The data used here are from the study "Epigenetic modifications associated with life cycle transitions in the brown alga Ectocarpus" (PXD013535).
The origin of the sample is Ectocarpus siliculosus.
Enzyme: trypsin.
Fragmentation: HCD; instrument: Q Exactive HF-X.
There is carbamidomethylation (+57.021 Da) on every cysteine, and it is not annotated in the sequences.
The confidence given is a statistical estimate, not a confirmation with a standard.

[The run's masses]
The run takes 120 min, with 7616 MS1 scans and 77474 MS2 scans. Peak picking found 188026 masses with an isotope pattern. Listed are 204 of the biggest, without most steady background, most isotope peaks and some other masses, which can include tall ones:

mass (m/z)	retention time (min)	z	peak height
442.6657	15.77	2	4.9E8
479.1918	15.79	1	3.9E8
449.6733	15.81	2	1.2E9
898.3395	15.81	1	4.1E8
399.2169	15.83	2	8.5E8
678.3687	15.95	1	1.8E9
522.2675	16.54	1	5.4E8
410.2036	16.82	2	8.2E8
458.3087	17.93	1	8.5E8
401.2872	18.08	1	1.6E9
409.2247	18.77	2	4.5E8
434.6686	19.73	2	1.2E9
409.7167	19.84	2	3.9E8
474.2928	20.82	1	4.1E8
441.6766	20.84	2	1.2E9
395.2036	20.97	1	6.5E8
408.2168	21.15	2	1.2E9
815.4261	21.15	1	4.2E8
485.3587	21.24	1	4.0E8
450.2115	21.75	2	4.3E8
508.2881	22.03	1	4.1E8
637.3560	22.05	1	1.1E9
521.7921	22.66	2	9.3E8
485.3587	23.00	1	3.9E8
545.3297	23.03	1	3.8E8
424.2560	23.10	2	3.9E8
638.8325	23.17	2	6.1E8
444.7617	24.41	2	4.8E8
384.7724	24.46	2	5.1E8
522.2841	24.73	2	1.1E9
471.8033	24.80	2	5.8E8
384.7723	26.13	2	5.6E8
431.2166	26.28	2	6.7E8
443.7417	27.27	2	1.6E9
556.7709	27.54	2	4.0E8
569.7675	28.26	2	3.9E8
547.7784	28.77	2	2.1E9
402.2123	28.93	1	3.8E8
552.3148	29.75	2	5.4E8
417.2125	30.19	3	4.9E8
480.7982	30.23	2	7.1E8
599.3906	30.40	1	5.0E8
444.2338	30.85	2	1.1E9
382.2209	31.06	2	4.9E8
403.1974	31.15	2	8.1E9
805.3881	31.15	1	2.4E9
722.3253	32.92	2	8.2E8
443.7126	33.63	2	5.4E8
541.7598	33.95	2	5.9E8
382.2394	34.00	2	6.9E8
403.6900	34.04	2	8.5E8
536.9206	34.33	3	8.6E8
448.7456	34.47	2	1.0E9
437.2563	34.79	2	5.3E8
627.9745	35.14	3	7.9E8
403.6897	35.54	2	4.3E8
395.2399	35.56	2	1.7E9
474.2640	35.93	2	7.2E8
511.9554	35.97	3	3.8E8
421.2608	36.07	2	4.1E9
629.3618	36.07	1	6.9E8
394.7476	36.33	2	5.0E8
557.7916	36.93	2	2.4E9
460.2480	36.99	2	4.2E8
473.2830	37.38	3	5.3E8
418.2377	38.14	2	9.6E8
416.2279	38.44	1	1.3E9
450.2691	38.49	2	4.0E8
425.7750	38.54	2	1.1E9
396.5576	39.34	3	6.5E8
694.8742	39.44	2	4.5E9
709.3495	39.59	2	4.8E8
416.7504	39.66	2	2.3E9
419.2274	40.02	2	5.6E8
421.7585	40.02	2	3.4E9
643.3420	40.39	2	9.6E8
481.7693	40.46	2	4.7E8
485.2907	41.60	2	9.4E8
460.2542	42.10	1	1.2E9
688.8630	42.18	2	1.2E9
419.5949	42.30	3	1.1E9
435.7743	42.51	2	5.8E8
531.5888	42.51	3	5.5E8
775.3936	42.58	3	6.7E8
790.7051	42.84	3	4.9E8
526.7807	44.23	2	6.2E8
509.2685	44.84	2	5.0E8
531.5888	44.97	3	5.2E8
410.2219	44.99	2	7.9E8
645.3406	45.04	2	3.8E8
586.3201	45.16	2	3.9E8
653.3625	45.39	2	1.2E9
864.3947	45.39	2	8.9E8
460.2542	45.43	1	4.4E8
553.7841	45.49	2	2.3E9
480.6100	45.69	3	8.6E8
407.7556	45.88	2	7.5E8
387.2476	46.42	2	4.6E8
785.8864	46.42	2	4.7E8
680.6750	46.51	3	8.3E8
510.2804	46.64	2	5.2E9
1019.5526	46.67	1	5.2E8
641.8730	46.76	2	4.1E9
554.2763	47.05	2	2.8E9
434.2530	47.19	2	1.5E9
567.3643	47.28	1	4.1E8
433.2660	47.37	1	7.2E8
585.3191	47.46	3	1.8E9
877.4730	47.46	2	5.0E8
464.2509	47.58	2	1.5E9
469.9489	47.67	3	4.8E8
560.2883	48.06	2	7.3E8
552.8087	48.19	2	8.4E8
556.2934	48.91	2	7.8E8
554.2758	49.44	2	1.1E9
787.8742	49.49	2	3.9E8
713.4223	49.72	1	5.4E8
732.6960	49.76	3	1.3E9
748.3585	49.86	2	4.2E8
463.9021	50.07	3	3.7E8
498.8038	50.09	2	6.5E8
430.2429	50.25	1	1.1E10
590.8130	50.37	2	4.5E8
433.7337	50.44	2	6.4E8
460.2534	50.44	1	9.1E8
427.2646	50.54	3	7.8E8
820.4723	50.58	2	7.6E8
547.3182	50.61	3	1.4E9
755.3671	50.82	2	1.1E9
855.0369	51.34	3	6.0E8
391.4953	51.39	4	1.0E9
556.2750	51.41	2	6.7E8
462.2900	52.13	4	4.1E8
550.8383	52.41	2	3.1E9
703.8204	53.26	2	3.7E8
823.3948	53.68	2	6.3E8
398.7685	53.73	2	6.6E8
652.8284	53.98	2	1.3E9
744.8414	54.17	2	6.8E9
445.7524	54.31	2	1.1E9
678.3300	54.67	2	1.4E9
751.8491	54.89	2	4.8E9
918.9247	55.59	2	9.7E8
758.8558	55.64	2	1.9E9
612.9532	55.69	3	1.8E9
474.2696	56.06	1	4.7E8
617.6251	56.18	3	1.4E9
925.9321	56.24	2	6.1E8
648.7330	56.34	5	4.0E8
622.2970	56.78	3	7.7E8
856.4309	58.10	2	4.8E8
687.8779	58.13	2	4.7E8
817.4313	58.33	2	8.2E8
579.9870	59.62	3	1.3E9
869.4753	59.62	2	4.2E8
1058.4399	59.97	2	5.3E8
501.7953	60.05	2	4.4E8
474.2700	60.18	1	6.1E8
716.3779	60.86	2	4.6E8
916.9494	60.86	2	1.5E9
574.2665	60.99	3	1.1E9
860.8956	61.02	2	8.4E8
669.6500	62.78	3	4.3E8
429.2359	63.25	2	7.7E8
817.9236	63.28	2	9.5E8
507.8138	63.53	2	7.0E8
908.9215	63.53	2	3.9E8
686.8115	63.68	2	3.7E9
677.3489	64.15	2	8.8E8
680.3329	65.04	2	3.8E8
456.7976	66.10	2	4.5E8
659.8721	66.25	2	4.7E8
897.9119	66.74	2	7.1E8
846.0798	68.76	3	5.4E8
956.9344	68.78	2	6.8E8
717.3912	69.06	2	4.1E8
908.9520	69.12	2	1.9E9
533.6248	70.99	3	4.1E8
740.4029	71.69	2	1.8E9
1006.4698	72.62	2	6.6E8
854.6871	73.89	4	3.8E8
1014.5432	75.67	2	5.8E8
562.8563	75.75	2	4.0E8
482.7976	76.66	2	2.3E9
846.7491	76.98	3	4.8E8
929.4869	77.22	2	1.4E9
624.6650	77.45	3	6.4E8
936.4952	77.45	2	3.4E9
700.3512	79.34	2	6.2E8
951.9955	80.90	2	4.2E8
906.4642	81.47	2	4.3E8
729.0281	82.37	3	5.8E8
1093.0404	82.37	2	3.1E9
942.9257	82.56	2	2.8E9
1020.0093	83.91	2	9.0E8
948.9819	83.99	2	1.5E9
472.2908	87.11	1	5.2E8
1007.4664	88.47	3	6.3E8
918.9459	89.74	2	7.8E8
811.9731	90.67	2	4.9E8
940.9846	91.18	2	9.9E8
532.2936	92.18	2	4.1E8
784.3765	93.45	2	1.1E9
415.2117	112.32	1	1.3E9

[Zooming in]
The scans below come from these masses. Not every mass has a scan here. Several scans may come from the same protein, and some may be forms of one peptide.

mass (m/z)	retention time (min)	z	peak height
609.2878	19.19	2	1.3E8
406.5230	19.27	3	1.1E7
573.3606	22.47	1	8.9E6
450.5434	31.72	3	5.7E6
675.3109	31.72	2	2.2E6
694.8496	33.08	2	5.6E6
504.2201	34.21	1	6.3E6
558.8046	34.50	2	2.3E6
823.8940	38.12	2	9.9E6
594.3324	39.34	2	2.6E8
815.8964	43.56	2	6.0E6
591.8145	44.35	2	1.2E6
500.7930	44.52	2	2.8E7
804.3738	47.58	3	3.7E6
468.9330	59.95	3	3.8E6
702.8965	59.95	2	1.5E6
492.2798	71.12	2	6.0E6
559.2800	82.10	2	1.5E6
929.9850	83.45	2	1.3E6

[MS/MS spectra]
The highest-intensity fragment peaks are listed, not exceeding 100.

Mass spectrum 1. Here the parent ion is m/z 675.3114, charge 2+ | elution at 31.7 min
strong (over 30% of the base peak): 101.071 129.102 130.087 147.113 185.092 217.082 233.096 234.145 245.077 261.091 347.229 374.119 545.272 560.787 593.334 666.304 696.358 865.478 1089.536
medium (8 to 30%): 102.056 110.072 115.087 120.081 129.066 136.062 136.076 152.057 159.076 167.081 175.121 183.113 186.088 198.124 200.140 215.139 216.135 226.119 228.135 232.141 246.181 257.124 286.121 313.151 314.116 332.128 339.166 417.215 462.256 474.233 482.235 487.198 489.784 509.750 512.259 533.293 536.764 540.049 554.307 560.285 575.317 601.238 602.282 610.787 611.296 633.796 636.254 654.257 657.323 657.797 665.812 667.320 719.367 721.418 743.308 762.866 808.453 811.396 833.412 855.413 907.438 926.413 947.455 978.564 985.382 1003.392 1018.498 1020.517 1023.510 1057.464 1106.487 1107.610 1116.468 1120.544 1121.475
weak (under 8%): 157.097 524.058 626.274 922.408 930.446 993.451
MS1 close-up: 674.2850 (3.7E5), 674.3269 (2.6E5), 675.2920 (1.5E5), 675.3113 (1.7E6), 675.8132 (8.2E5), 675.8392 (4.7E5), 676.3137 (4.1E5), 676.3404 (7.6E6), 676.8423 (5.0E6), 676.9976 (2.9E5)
Fragment annotation: 129.102 is y1-H2O | 147.113 is y1 | 666.304 is parent-H2O++ | 234.145 is y2 | 233.096 is a2 | 130.087 is y1-NH3 | 347.229 is y3 | 545.272 is y10++ | 696.358 is y6 | 261.091 is b2 | 1089.536 is y10 | 833.412 is y7 | 110.072 is immonium H | 985.382 is b9-H2O | 314.116 is b3-H2O | 947.455 is y8 | 1003.392 is b9 | 533.293 is y5 | 136.076 is immonium Y | 216.135 is y2-H2O | 332.128 is b3 | 1018.498 is y9 | 636.254 is b6-H2O | 102.056 is a1 | 509.750 is y9++ | 654.257 is b6 | 487.198 is internal HYAD | 474.233 is y8++ | 417.215 is y7++ | 610.787 is y11++ | 462.256 is y4 | 1116.468 is b10 | 186.088 is internal AN | 257.124 is internal AAN | 536.764 is y10-NH3++ | 602.282 is y11-NH3++ | 626.274 is a6 | 930.446 is y8-NH3
Candidate: EMAANHYADLSK (very strong, 99%)
Source protein: nucleoside-diphosphate kinase (Esi_0101_0041, D7FGR6)

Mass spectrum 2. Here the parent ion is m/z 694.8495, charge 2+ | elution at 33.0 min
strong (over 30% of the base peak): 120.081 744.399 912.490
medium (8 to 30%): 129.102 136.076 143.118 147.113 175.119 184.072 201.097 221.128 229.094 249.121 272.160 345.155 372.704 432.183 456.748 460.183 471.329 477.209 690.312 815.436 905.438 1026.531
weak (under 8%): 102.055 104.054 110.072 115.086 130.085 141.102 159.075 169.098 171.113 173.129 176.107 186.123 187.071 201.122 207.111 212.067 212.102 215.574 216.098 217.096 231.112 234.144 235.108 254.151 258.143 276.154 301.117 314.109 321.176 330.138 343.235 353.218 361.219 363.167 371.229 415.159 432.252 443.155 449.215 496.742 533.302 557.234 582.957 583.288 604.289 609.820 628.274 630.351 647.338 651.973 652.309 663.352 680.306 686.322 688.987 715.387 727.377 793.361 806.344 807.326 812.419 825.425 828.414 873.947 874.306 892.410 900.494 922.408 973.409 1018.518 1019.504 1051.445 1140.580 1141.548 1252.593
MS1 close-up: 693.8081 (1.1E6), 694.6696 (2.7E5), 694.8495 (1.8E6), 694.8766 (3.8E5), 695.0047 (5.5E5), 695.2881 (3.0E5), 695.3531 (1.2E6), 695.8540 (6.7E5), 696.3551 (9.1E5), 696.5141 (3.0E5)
Fragment annotation: 912.490 is y9 | 744.399 is y7 | 120.081 is immonium F | 815.436 is y8 | 229.094 is internal NN | 175.119 is y1 | 221.128 is a2 | 1026.531 is y10 | 460.183 is b4-NH3 | 456.748 is y9++ | 477.209 is b4 | 249.121 is b2 | 372.704 is y7++ | 345.155 is b3-H2O | 201.097 is internal NN-CO | 557.234 is b5-NH3 | 216.098 is internal TN | 1140.580 is y11 | 361.219 is y3 | 363.167 is b3 | 330.138 is internal TNN | 159.075 is internal AS | 169.098 is internal PA | 449.215 is a4 | 628.274 is b6-NH3 | 212.102 is internal NP | 432.252 is y4 | 258.143 is internal ASV | 141.102 is internal PA-CO | 727.377 is y7-NH3 | 533.302 is y5 | 231.112 is b2-H2O
Candidate: FTNNPAPNTASVR (very strong, 99%)
Source protein: Uncharacterized protein (Esi_0158_0065, D8LG98)

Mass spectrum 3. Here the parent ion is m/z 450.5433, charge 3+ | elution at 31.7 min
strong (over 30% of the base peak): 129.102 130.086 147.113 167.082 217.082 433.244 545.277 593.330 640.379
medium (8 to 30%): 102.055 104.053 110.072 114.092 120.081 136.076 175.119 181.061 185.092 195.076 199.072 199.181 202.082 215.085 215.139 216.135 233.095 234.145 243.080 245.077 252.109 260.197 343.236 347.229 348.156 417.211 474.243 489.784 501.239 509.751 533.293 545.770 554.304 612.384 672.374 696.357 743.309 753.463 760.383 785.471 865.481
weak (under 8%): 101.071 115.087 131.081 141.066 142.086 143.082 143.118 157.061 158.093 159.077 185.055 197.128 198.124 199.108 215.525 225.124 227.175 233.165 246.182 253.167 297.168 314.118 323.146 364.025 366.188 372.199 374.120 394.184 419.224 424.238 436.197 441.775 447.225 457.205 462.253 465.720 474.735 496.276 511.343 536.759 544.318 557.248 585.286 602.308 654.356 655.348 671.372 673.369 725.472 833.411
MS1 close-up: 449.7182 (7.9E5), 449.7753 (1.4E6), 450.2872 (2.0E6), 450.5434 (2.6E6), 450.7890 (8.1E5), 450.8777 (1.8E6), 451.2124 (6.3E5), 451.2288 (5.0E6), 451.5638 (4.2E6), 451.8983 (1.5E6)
The same neutral mass as scan 1, at another charge and at about the same time. Recurring here: that scan's y2, y3, y4, y5, y6, y7, y7++ and y9++.
Fragment annotation: 129.102 is y1-H2O | 147.113 is y1 | 130.086 is y1-NH3 | 234.145 is y2 | 417.211 is y7++ | 102.055 is a1 | 136.076 is immonium Y | 347.229 is y3 | 110.072 is immonium H | 696.357 is y6 | 509.751 is y9++ | 216.135 is y2-H2O | 243.080 is b2-H2O | 233.095 is a2 | 533.293 is y5 | 104.053 is immonium M | 501.239 is y9-NH3++ | 536.759 is y10-NH3++ | 462.253 is y4 | 314.118 is b3-H2O | 833.411 is y7 | 465.720 is y8-NH3++ | 323.146 is internal ANH | 394.184 is internal AANH
Candidate: EMAANHYADLSK (very strong, 99%)
Source protein: nucleoside-diphosphate kinase (Esi_0101_0041, D7FGR6)

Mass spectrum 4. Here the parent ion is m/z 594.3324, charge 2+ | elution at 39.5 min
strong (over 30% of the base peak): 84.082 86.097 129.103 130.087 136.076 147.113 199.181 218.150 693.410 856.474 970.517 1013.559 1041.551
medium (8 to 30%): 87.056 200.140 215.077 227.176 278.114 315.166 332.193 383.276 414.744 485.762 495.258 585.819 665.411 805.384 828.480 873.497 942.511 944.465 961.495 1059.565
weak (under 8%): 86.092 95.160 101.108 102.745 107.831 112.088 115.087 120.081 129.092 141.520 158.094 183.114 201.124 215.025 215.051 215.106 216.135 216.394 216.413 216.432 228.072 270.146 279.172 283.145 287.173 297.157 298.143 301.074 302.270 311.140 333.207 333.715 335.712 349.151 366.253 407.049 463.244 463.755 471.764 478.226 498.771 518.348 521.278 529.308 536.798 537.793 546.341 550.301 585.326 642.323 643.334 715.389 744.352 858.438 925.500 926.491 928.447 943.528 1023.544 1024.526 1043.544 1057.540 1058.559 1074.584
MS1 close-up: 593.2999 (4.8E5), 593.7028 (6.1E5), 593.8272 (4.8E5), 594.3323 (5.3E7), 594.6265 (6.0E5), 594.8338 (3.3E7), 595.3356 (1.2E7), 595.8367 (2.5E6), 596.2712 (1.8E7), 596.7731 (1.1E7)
Fragment annotation: -
Candidate: no reliable match

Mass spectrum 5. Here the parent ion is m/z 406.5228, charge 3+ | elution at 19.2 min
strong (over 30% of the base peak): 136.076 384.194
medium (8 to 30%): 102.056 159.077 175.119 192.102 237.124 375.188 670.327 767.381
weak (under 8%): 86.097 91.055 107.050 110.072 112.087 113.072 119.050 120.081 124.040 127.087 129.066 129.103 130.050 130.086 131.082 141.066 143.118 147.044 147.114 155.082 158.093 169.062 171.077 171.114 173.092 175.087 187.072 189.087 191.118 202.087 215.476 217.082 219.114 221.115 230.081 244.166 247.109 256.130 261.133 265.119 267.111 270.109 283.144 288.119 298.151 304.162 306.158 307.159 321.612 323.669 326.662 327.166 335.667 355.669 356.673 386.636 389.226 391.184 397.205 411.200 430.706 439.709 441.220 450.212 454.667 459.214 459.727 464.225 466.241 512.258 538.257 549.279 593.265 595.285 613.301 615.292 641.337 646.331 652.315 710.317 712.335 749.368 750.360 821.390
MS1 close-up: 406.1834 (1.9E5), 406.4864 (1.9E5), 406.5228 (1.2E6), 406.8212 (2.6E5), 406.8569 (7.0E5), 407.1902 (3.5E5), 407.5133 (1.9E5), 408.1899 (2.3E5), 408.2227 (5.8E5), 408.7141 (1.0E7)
Fragment annotation: 136.076 is immonium Y | 384.194 is y7++ | 767.381 is y7 | 159.077 is internal TG | 237.124 is a2 | 670.327 is y6 | 375.188 is y7-H2O++ | 175.119 is y1 | 102.056 is immonium E | 512.258 is y4 | 110.072 is immonium H | 187.072 is internal GE | 613.301 is y5 | 141.066 is internal TG-H2O | 155.082 is internal PG | 439.709 is y8-H2O++ | 441.220 is y3 | 131.082 is internal TG-CO | 265.119 is b2 | 335.667 is y6++ | 298.151 is y5-H2O++ | 304.162 is y2 | 288.119 is internal TGE | 256.130 is internal PGT | 127.087 is internal PG-CO | 307.159 is y5++ | 750.360 is y7-NH3 | 221.115 is y3++ | 169.062 is internal GE-H2O | 749.368 is y7-H2O | 112.087 is immonium R-NH3 | 267.111 is internal HE | 247.109 is b2-H2O | 652.315 is y6-H2O | 327.166 is internal PGTA | 173.092 is internal TA | 270.109 is internal TGE-H2O | 326.662 is y6-H2O++ | 158.093 is y1-NH3 | 593.265 is internal PGTAHE | 464.225 is internal PGTAH
Candidate: YTGEPGTAHER (very strong, 99%)
Source protein: nucleoside-diphosphate kinase (Esi_0101_0041, D7FGR6)

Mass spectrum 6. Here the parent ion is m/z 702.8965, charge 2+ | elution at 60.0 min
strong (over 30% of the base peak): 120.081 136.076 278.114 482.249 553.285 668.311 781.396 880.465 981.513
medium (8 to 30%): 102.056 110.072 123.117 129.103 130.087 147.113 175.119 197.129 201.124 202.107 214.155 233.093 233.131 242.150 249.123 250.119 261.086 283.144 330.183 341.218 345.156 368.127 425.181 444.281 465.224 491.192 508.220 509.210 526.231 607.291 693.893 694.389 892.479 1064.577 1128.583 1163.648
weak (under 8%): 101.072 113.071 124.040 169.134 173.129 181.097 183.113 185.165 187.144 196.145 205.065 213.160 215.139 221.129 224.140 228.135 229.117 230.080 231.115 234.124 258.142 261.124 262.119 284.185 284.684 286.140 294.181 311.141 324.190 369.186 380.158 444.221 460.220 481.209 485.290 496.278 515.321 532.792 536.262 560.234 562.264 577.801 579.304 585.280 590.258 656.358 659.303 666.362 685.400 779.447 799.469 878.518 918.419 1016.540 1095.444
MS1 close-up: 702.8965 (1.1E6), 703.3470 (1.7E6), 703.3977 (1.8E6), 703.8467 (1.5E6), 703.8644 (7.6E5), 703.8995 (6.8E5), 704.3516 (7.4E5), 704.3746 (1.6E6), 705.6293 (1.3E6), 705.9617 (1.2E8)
Fragment annotation: 120.081 is immonium F | 129.103 is y1-H2O | 147.113 is y1 | 214.155 is a2 | 694.389 is parent-NH3++ | 242.150 is b2 | 693.893 is parent-H2O++ | 1064.577 is y9 | 130.087 is y1-NH3 | 1163.648 is y10 | 102.056 is immonium E | 341.218 is b3 | 101.072 is a1 | 779.447 is y6 | 224.140 is b2-H2O | 878.518 is y7 | 666.362 is y5 | 532.792 is y9++ | 324.190 is b3-NH3 | 258.142 is y2-H2O
Candidate: QLVGEVISRFEK (very strong, 99%)
Source protein: nucleoside-diphosphate kinase (Esi_0101_0041, D7FGR6)

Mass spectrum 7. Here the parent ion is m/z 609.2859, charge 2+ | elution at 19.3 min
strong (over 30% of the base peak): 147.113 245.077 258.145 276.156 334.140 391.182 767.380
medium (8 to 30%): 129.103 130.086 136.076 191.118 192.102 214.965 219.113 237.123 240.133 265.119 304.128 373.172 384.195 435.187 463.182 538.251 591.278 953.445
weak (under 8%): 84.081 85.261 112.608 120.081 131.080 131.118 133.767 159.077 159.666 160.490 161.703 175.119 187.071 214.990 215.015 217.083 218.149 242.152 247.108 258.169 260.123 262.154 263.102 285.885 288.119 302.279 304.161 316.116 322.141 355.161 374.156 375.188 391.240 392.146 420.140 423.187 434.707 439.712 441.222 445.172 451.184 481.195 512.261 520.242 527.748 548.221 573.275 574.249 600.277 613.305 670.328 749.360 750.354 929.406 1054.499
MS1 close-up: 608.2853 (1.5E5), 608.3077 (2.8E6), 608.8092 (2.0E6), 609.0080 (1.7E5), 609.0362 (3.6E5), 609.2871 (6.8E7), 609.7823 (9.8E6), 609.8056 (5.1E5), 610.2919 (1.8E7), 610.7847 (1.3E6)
Same neutral mass as scan 5, at another charge and at about the same time. Shared peaks include scan 5's y1, y2, y3, y4, y5, y6, y7 and y7++.
Fragment annotation: 767.380 is y7 | 953.445 is y9 | 384.195 is y7++ | 237.123 is a2 | 136.076 is immonium Y | 265.119 is b2 | 304.128 is b3-H2O | 423.187 is a4 | 322.141 is b3 | 288.119 is internal TGE | 175.119 is y1 | 670.328 is y6 | 451.184 is b4 | 1054.499 is y10 | 439.712 is y8-H2O++ | 247.108 is b2-H2O | 613.305 is y5 | 375.188 is y7-H2O++ | 750.354 is y7-NH3 | 304.161 is y2 | 512.261 is y4 | 527.748 is y10++ | 600.277 is parent-H2O++ | 441.222 is y3
Candidate: YTGEPGTAHER (strong, 90%)
Source protein: nucleoside-diphosphate kinase (Esi_0101_0041, D7FGR6)

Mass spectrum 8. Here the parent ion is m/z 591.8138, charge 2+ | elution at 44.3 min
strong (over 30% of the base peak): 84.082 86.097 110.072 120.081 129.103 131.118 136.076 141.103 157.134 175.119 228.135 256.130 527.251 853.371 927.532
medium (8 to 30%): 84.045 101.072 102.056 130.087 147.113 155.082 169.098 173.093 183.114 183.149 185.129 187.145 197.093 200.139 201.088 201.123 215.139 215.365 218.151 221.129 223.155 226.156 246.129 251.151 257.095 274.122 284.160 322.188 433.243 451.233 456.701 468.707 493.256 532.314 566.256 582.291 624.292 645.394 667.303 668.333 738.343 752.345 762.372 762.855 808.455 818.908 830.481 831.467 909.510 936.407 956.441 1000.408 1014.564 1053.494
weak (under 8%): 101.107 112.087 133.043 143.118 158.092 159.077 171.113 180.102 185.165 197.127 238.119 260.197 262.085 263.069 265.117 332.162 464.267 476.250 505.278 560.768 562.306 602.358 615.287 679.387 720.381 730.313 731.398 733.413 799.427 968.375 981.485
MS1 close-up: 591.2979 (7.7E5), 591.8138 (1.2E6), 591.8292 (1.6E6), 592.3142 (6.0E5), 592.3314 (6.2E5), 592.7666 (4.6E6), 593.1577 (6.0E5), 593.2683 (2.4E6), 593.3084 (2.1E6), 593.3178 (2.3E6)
Fragment annotation: 86.097 is immonium L/I | 129.103 is y1-H2O | 84.082 is immonium K-NH3 | 136.076 is immonium Y | 147.113 is y1 | 909.510 is y8 | 808.455 is y7 | 274.122 is b2 | 645.394 is y6 | 532.314 is y5 | 433.243 is y4 | 246.129 is a2 | 130.087 is y1-NH3 | 218.151 is y2 | 200.139 is y2-H2O | 201.123 is y2-NH3 | 101.107 is immonium K | 133.043 is immonium C(cam)
Candidate: LCTYIVNTAK (very strong, 99%)
Source protein: W2 domain-containing protein (Esi_0064_0084, D8LRC0)

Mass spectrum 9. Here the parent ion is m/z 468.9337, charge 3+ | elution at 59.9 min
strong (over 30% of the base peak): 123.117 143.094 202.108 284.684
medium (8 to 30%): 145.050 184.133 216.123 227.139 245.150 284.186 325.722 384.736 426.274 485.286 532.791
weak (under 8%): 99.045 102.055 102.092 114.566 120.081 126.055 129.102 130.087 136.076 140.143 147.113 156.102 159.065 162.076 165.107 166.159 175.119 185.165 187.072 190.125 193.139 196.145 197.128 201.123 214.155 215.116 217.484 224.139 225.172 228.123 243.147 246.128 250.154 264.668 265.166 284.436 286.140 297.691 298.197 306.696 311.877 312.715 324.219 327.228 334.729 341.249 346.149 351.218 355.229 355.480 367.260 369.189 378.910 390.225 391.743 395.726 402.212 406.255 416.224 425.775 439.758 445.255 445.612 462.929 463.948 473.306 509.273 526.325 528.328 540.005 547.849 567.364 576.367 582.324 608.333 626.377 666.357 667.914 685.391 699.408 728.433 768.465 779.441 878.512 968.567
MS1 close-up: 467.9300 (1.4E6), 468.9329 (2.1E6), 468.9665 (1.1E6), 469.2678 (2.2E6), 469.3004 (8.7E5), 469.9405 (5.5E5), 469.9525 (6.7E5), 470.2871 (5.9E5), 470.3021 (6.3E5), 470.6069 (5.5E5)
Same neutral mass as scan 6, in a different charge state and at about the same time. The peaks in common include that scan's y1, y5, y6, y7 and y9++.
Fragment annotation: 532.791 is y9++ | 120.081 is immonium F | 666.357 is y5 | 462.929 is parent-H2O+++ | 779.441 is y6 | 147.113 is y1 | 214.155 is a2 | 509.273 is b5-H2O | 130.087 is y1-NH3 | 129.102 is y1-H2O | 224.139 is b2-H2O | 439.758 is y7++ | 582.324 is y10++ | 102.055 is immonium E | 878.512 is y7 | 390.225 is y6++
Candidate: QLVGEVISRFEK (strong, 90%)
Source protein: nucleoside-diphosphate kinase (Esi_0101_0041, D7FGR6)

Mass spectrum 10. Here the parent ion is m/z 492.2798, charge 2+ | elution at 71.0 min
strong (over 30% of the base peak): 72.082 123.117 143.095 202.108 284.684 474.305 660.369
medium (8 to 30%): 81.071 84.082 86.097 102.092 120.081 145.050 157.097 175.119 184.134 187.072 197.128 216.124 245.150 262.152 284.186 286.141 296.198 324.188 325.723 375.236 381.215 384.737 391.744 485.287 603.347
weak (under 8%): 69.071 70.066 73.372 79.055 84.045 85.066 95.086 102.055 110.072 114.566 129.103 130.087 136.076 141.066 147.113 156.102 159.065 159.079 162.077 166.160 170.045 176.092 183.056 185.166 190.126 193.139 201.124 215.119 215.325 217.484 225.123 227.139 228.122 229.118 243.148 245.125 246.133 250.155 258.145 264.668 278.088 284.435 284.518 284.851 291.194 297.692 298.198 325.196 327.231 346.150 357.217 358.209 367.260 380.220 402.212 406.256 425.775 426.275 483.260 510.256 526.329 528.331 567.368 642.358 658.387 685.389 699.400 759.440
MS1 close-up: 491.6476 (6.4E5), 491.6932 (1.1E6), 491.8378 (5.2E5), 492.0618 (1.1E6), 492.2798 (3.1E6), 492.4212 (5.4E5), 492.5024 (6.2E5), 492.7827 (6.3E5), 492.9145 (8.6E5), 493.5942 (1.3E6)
Fragment annotation: 72.082 is immonium V | 660.369 is y6 | 474.305 is y4 | 375.236 is y3 | 86.097 is immonium L/I | 262.152 is y2 | 286.141 is internal VGE | 175.119 is y1 | 197.128 is a2 | 603.347 is y5 | 296.198 is a3 | 381.215 is b4 | 642.358 is y6-H2O | 225.123 is b2 | 102.055 is immonium E | 245.125 is y2-NH3 | 510.256 is b5 | 759.440 is y7 | 84.045 is a1 | 380.220 is y7++ | 358.209 is y3-NH3
Candidate: [-17.0265]-QLVGEVISR (very strong, 99%)
Source protein: nucleoside-diphosphate kinase (Esi_0101_0041, D7FGR6)

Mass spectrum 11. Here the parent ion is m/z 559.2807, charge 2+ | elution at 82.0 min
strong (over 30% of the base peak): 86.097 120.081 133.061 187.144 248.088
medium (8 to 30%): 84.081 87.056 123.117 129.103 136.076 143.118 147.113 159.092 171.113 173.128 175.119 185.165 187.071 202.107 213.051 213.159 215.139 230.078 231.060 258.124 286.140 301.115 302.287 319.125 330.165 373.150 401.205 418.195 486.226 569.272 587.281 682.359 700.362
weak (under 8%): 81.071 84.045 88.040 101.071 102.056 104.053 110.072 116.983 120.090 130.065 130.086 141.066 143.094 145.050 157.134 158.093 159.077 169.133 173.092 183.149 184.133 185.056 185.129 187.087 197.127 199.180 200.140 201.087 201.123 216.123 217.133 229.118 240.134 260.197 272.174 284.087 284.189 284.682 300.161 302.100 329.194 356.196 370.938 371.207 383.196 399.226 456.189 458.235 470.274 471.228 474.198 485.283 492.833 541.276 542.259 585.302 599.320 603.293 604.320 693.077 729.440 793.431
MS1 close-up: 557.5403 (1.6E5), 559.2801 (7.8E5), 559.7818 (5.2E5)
Fragment annotation: 133.061 is y1 | 86.097 is immonium L/I | 248.088 is y2 | 187.144 is a2 | 231.060 is y2-NH3 | 159.092 is immonium W | 319.125 is y3 | 373.150 is internal DAW | 330.165 is b3 | 401.205 is b4 | 215.139 is b2 | 187.071 is internal DA | 230.078 is y2-H2O | 569.272 is b5-H2O | 171.113 is internal VA | 587.281 is b5 | 286.140 is internal VAD | 143.118 is internal VA-CO | 87.056 is immonium N | 258.124 is internal AW | 301.115 is y3-H2O | 213.159 is internal IV | 185.165 is internal IV-CO | 682.359 is b6-H2O | 418.195 is y4 | 700.362 is b6 | 201.123 is internal LD-CO | 371.207 is internal AWI | 159.077 is internal DA-CO | 88.040 is immonium D | 383.196 is b4-H2O | 399.226 is internal IVAD | 470.274 is internal AWIV | 229.118 is internal LD | 302.100 is y3-NH3 | 197.127 is b2-H2O
Candidate: TLDAWIVADN (very strong, 99%)
Source protein: nucleoside-diphosphate kinase (Esi_0101_0041, D7FGR6)

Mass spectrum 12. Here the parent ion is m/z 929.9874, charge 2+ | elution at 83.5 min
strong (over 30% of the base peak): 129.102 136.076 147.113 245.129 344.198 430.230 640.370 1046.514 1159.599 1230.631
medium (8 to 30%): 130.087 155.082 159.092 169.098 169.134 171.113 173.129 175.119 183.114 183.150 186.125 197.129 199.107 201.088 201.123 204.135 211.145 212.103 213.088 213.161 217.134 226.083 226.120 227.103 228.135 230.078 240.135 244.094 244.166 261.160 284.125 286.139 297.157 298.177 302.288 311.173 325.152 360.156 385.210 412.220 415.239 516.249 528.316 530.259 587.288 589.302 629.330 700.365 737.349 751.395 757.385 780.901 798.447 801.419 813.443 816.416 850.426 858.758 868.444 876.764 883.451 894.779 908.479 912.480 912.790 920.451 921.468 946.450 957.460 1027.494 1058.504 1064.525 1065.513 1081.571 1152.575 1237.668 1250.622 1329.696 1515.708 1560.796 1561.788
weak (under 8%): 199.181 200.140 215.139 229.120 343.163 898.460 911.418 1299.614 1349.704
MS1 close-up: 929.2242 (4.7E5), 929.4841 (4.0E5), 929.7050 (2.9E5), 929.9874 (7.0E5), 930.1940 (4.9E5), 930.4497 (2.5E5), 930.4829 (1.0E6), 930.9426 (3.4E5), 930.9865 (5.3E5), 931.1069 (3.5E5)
Fragment annotation: 430.230 is y4 | 1230.631 is y11 | 136.076 is immonium Y | 129.102 is y1-H2O | 1046.514 is y9 | 1159.599 is y10 | 640.370 is y6 | 344.198 is internal PFV | 147.113 is y1 | 629.330 is b6 | 700.365 is b7 | 530.259 is b5 | 204.135 is y2 | 1329.696 is y12 | 883.451 is y8 | 130.087 is y1-NH3 | 286.139 is b3 | 751.395 is y7-NH3 | 171.113 is b2 | 921.468 is parent-NH3++ | 528.316 is internal PFVAL | 813.443 is b8 | 360.156 is internal DPF | 412.220 is y4-H2O | 284.125 is internal PEG | 186.125 is y2-H2O | 1299.614 is b12-NH3
Candidate: LGDPFVALYDQPLPEGK (very strong, 99%)
Source protein: DOMON domain-containing protein (Esi_0494_0013, D7G337)

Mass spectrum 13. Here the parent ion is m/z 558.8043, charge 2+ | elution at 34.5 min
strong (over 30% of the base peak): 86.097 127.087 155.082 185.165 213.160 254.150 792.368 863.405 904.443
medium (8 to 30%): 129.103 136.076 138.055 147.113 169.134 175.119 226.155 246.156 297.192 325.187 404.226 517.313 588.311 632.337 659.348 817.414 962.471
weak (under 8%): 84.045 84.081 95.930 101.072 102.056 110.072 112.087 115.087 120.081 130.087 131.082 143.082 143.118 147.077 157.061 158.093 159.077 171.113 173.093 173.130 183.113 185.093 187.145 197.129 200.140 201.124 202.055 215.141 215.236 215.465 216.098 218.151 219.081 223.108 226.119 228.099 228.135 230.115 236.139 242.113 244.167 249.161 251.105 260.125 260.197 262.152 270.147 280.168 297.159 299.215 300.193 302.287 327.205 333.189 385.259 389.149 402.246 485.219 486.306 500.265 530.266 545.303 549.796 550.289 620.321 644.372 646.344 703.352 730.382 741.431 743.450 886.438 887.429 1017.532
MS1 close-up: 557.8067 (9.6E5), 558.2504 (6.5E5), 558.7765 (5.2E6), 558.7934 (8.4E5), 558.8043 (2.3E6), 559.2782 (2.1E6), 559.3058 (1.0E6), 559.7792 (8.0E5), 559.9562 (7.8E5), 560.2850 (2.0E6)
Fragment annotation: 185.165 is a2 | 904.443 is y9 | 86.097 is immonium L/I | 213.160 is b2 | 175.119 is y1 | 817.414 is y8 | 659.348 is y6 | 588.311 is y5 | 402.246 is y3 | 730.382 is y7 | 158.093 is y1-NH3 | 300.193 is b3 | 886.438 is y9-H2O | 112.087 is immonium R-NH3 | 500.265 is y10-H2O++ | 549.796 is parent-H2O++ | 550.289 is parent-NH3++ | 230.115 is internal SAA | 887.429 is y9-NH3 | 1017.532 is y10
Candidate: VLSSAAADNIR (very strong, 99%)
Source protein: RNA helicase (Esi_0048_0042, D7G2L3)
Further peaks fit a co-eluting peptide: GPVACDIAASR [z=2] - 155.082 is b2 | 254.150 is b3 | 262.152 is y2 | 325.187 is b4 | 333.189 is y3 | 404.226 is y4 | 485.219 is b5 | 517.313 is y5 | 632.337 is y6 | 792.368 is y7 | 863.405 is y8 | 962.471 is y9

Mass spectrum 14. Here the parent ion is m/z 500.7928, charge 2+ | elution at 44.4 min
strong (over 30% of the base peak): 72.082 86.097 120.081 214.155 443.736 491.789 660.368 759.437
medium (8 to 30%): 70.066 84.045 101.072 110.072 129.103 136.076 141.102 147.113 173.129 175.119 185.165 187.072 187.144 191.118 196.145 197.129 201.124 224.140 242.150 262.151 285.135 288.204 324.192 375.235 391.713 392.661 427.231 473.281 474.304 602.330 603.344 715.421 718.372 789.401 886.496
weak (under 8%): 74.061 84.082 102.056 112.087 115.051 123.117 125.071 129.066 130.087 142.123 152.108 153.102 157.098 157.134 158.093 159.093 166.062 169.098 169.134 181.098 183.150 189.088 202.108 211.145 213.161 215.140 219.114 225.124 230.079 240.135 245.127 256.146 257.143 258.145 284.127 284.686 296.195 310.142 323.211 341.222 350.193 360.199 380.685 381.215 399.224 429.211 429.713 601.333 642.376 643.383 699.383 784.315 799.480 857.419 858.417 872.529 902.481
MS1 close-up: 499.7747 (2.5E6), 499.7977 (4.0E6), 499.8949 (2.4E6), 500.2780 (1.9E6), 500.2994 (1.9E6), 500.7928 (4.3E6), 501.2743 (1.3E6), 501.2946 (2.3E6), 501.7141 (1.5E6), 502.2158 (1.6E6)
Relative to scan 10, this peptide measures about 17.03 Da heavier. The peaks in common include that scan's y1, y2, y3, y4, y5, y6 and y7. Shifted by that mass: that scan's b2 to 242.150.
Fragment annotation: 86.097 is immonium L/I | 660.368 is y6 | 491.789 is parent-H2O++ | 759.437 is y7 | 72.082 is immonium V | 214.155 is a2 | 474.304 is y4 | 224.140 is b2-H2O | 175.119 is y1 | 129.103 is internal VG-CO | 185.165 is internal LV-CO | 375.235 is y3 | 242.150 is b2 | 603.344 is y5 | 262.151 is y2 | 84.045 is immonium E-H2O | 201.124 is internal IS | 173.129 is internal IS-CO | 187.072 is internal GE | 324.192 is b3-NH3 | 101.072 is a1 | 225.124 is b2-NH3 | 102.056 is immonium E | 158.093 is y1-NH3 | 157.098 is internal VG | 213.161 is internal LV | 245.127 is y2-NH3 | 341.222 is b3 | 323.211 is b3-H2O | 381.215 is b4-NH3 | 399.224 is internal LVGE | 112.087 is immonium R-NH3 | 872.529 is y8
Candidate: QLVGEVISR (very strong, 99%)
Source protein: nucleoside-diphosphate kinase (Esi_0101_0041, D7FGR6)

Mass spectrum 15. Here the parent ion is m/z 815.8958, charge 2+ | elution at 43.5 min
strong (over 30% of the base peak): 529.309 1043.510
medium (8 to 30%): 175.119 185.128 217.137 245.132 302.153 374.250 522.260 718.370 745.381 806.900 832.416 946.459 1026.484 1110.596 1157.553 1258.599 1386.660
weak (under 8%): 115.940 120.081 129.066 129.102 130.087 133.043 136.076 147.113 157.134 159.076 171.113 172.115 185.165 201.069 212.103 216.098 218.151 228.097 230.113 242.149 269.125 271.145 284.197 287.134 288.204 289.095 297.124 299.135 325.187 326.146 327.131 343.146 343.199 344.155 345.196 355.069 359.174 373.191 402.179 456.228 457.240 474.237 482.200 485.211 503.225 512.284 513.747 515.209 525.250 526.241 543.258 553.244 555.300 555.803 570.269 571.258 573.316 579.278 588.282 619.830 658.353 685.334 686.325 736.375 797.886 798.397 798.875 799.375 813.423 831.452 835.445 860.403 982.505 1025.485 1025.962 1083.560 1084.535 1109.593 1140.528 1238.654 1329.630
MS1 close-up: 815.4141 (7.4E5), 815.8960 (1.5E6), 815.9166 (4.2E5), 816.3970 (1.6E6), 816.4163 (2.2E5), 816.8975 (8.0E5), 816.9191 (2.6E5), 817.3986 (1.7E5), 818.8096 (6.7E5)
Fragment annotation: 1043.510 is y10 | 529.309 is y5 | 217.137 is a2 | 1157.553 is y11 | 302.153 is b3 | 1258.599 is y12 | 522.260 is y10++ | 245.132 is b2 | 832.416 is y8 | 946.459 is y9 | 1386.660 is y14 | 745.381 is y7 | 175.119 is y1 | 1026.484 is y10-NH3 | 212.103 is internal NP | 345.196 is a4 | 373.191 is b4 | 571.258 is b6-NH3 | 658.353 is y6 | 326.146 is internal NPN | 570.269 is b6-H2O | 242.149 is internal LGA | 588.282 is b6 | 456.228 is b5-H2O | 230.113 is internal GAT | 216.098 is internal TN | 474.237 is b5 | 512.284 is y5-NH3 | 299.135 is internal PNS | 344.155 is internal GATN | 171.113 is internal LG | 685.334 is b7 | 799.375 is b8 | 129.066 is internal GA | 513.747 is y10-NH3++ | 1140.528 is y11-NH3 | 269.125 is internal ATN-H2O | 579.278 is y11++ | 515.209 is internal PNSSE | 343.199 is internal LGAT | 1329.630 is y13 | 288.204 is y2 | 287.134 is internal ATN
Candidate: MLGATNPNSSEPGSLR (very strong, 99%)
Source protein: nucleoside-diphosphate kinase (Esi_0101_0041, D7FGR6)

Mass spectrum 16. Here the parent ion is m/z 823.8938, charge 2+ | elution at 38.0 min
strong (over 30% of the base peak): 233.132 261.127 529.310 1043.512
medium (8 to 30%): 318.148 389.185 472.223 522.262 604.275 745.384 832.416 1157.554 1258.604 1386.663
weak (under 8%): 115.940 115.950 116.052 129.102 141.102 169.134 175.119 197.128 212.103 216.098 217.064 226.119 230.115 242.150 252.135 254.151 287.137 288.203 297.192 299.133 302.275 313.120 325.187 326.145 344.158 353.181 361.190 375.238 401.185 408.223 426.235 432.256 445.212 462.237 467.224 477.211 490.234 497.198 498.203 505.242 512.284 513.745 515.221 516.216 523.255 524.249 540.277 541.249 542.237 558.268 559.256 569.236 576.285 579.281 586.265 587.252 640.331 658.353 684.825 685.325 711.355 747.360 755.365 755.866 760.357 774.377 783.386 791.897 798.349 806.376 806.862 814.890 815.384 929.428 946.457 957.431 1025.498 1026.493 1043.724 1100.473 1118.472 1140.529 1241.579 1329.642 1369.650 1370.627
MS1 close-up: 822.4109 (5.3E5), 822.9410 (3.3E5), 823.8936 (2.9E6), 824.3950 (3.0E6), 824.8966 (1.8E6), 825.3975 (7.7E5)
Relative to scan 15, this peptide measures about 16.00 Da heavier. Recurring here: that scan's y9, y10, y10++, y11, y11++, y12, y13 and y14. Shifted by that mass: that scan's b2 to 261.127, b3 to 318.148, b4 to 389.185, b5 to 490.234, b6 to 604.275.
Fragment annotation: 1043.512 is y10 | 529.310 is y5 | 261.127 is b2 | 233.132 is a2 | 1157.554 is y11 | 1258.604 is y12 | 318.148 is b3 | 1386.663 is y14 | 389.185 is b4 | 522.262 is y10++ | 832.416 is y8 | 745.384 is y7 | 472.223 is b5-H2O | 604.275 is b6 | 490.234 is b5 | 175.119 is y1 | 586.265 is b6-H2O | 658.353 is y6 | 1329.642 is y13 | 946.457 is y9 | 1026.493 is y10-NH3 | 325.187 is b4-CH4SO | 587.252 is b6-NH3 | 540.277 is b6-CH4SO | 361.190 is a4 | 212.103 is internal NP | 512.284 is y5-NH3 | 344.158 is internal GATN | 326.145 is internal NPN | 254.151 is b3-CH4SO | 288.203 is y2 | 1140.529 is y11-NH3 | 197.128 is b2-CH4SO | 230.115 is internal GAT | 1025.498 is y10-H2O | 426.235 is b5-CH4SO | 216.098 is internal TN | 685.325 is y14-NH3++ | 814.890 is parent-H2O++ | 513.745 is y10-NH3++ | 299.133 is internal PNS | 462.237 is a5 | 576.285 is a6 | 432.256 is y4 | 791.897 is parent-CH4SO++ | 579.281 is y11++ | 375.238 is y3 | 684.825 is y14-H2O++ | 1118.472 is b11 | 1241.579 is y12-NH3 | 242.150 is internal LGA | 929.428 is y9-NH3 | 287.137 is internal ATN | 798.349 is b8-NH3 | 1100.473 is b11-H2O
Candidate: M[+15.9949]LGATNPNSSEPGSLR (very strong, 99%)
Source protein: nucleoside-diphosphate kinase (Esi_0101_0041, D7FGR6)

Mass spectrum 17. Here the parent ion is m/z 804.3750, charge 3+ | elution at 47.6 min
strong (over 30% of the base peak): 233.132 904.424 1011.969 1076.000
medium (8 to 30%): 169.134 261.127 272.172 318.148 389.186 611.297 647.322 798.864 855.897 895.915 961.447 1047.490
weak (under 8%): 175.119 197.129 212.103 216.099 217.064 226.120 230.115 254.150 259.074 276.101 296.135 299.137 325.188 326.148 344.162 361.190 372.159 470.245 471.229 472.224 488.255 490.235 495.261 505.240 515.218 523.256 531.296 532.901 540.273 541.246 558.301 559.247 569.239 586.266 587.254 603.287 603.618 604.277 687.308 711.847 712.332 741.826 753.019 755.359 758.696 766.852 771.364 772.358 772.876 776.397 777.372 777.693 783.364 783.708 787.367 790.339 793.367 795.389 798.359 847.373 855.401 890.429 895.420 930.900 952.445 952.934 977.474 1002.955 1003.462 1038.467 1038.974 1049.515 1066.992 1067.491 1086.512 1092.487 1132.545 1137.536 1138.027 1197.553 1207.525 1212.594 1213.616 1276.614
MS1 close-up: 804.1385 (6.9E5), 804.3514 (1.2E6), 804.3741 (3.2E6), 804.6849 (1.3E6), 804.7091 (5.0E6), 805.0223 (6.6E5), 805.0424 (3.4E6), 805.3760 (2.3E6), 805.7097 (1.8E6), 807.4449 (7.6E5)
Compared with scan 16, this peptide measures about 764.33 Da heavier. The peaks in common include scan 16's b2, b3, b4, b5, b6 and y1. Shifted by that mass, divided by the ion's charge: that scan's y10++ to 904.424 (y16++ here), y11++ to 961.447 (y17++ here).
Fragment annotation: 904.424 is y16++ | 1076.000 is y20++ | 233.132 is a2 | 1011.969 is y18++ | 961.447 is y17++ | 261.127 is b2 | 647.322 is y11++ | 318.148 is b3 | 611.297 is y4 | 1047.490 is y19++ | 855.897 is y15++ | 389.186 is b4 | 895.915 is y16-NH3++ | 755.359 is y13++ | 1067.491 is y20-NH3++ | 175.119 is y1 | 472.224 is b5-H2O | 604.277 is b6 | 325.188 is b4-CH4SO | 1132.545 is y21++ | 197.129 is b2-CH4SO | 1066.992 is y20-H2O++ | 490.235 is b5 | 952.934 is y17-NH3++ | 1003.462 is y18-NH3++ | 212.103 is internal NP | 1276.614 is y11-NH3 | 711.847 is y12++ | 895.420 is y16-H2O++ | 254.150 is b3-CH4SO | 586.266 is b6-H2O | 1038.974 is y19-NH3++ | 361.190 is a4 | 216.099 is internal TN | 587.254 is b6-NH3 | 326.148 is internal NPN | 1002.955 is y18-H2O++ | 299.137 is internal PNS | 230.115 is internal GAT | 952.445 is y17-H2O++
Candidate: M[+15.9949]LGATNPNSSEPGSLRGDYCIR (very strong, 99%)
Source protein: nucleoside-diphosphate kinase (Esi_0101_0041, D7FGR6)

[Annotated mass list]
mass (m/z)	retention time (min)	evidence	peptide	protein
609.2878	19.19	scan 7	YTGEPGTAHER	nucleoside-diphosphate kinase (D7FGR6)
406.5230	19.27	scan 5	YTGEPGTAHER	nucleoside-diphosphate kinase (D7FGR6)
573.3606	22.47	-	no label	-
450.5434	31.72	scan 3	EMAANHYADLSK	nucleoside-diphosphate kinase (D7FGR6)
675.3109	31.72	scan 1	EMAANHYADLSK	nucleoside-diphosphate kinase (D7FGR6)
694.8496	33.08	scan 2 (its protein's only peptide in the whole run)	FTNNPAPNTASVR	Uncharacterized protein (D8LG98) (rests on one peptide)
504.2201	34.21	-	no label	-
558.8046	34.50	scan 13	VLSSAAADNIR	RNA helicase (D7G2L3)
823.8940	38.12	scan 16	M[+15.9949]LGATNPNSSEPGSLR	nucleoside-diphosphate kinase (D7FGR6)
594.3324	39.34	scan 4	no label	-
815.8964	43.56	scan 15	MLGATNPNSSEPGSLR	nucleoside-diphosphate kinase (D7FGR6)
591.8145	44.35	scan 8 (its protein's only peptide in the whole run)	LCTYIVNTAK	W2 domain-containing protein (D8LRC0) (rests on one peptide)
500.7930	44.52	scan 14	QLVGEVISR	nucleoside-diphosphate kinase (D7FGR6)
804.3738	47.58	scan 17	M[+15.9949]LGATNPNSSEPGSLRGDYCIR	nucleoside-diphosphate kinase (D7FGR6)
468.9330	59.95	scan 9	QLVGEVISRFEK	nucleoside-diphosphate kinase (D7FGR6)
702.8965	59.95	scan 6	QLVGEVISRFEK	nucleoside-diphosphate kinase (D7FGR6)
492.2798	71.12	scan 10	[-17.0265]-QLVGEVISR	nucleoside-diphosphate kinase (D7FGR6)
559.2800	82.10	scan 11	TLDAWIVADN	nucleoside-diphosphate kinase (D7FGR6)
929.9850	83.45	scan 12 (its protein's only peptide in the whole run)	LGDPFVALYDQPLPEGK	DOMON domain-containing protein (D7G337) (rests on one peptide)

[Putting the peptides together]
- Scans 1, 3, 5, 6, 7, 9, 10, 11, 14, 15, 16 and 17: 7 peptides of nucleoside-diphosphate kinase (Esi_0101_0041, D7FGR6). These scans cover residues 79-89, 102-113, 129-140, 173-194 and 228-237 of its 237 residues.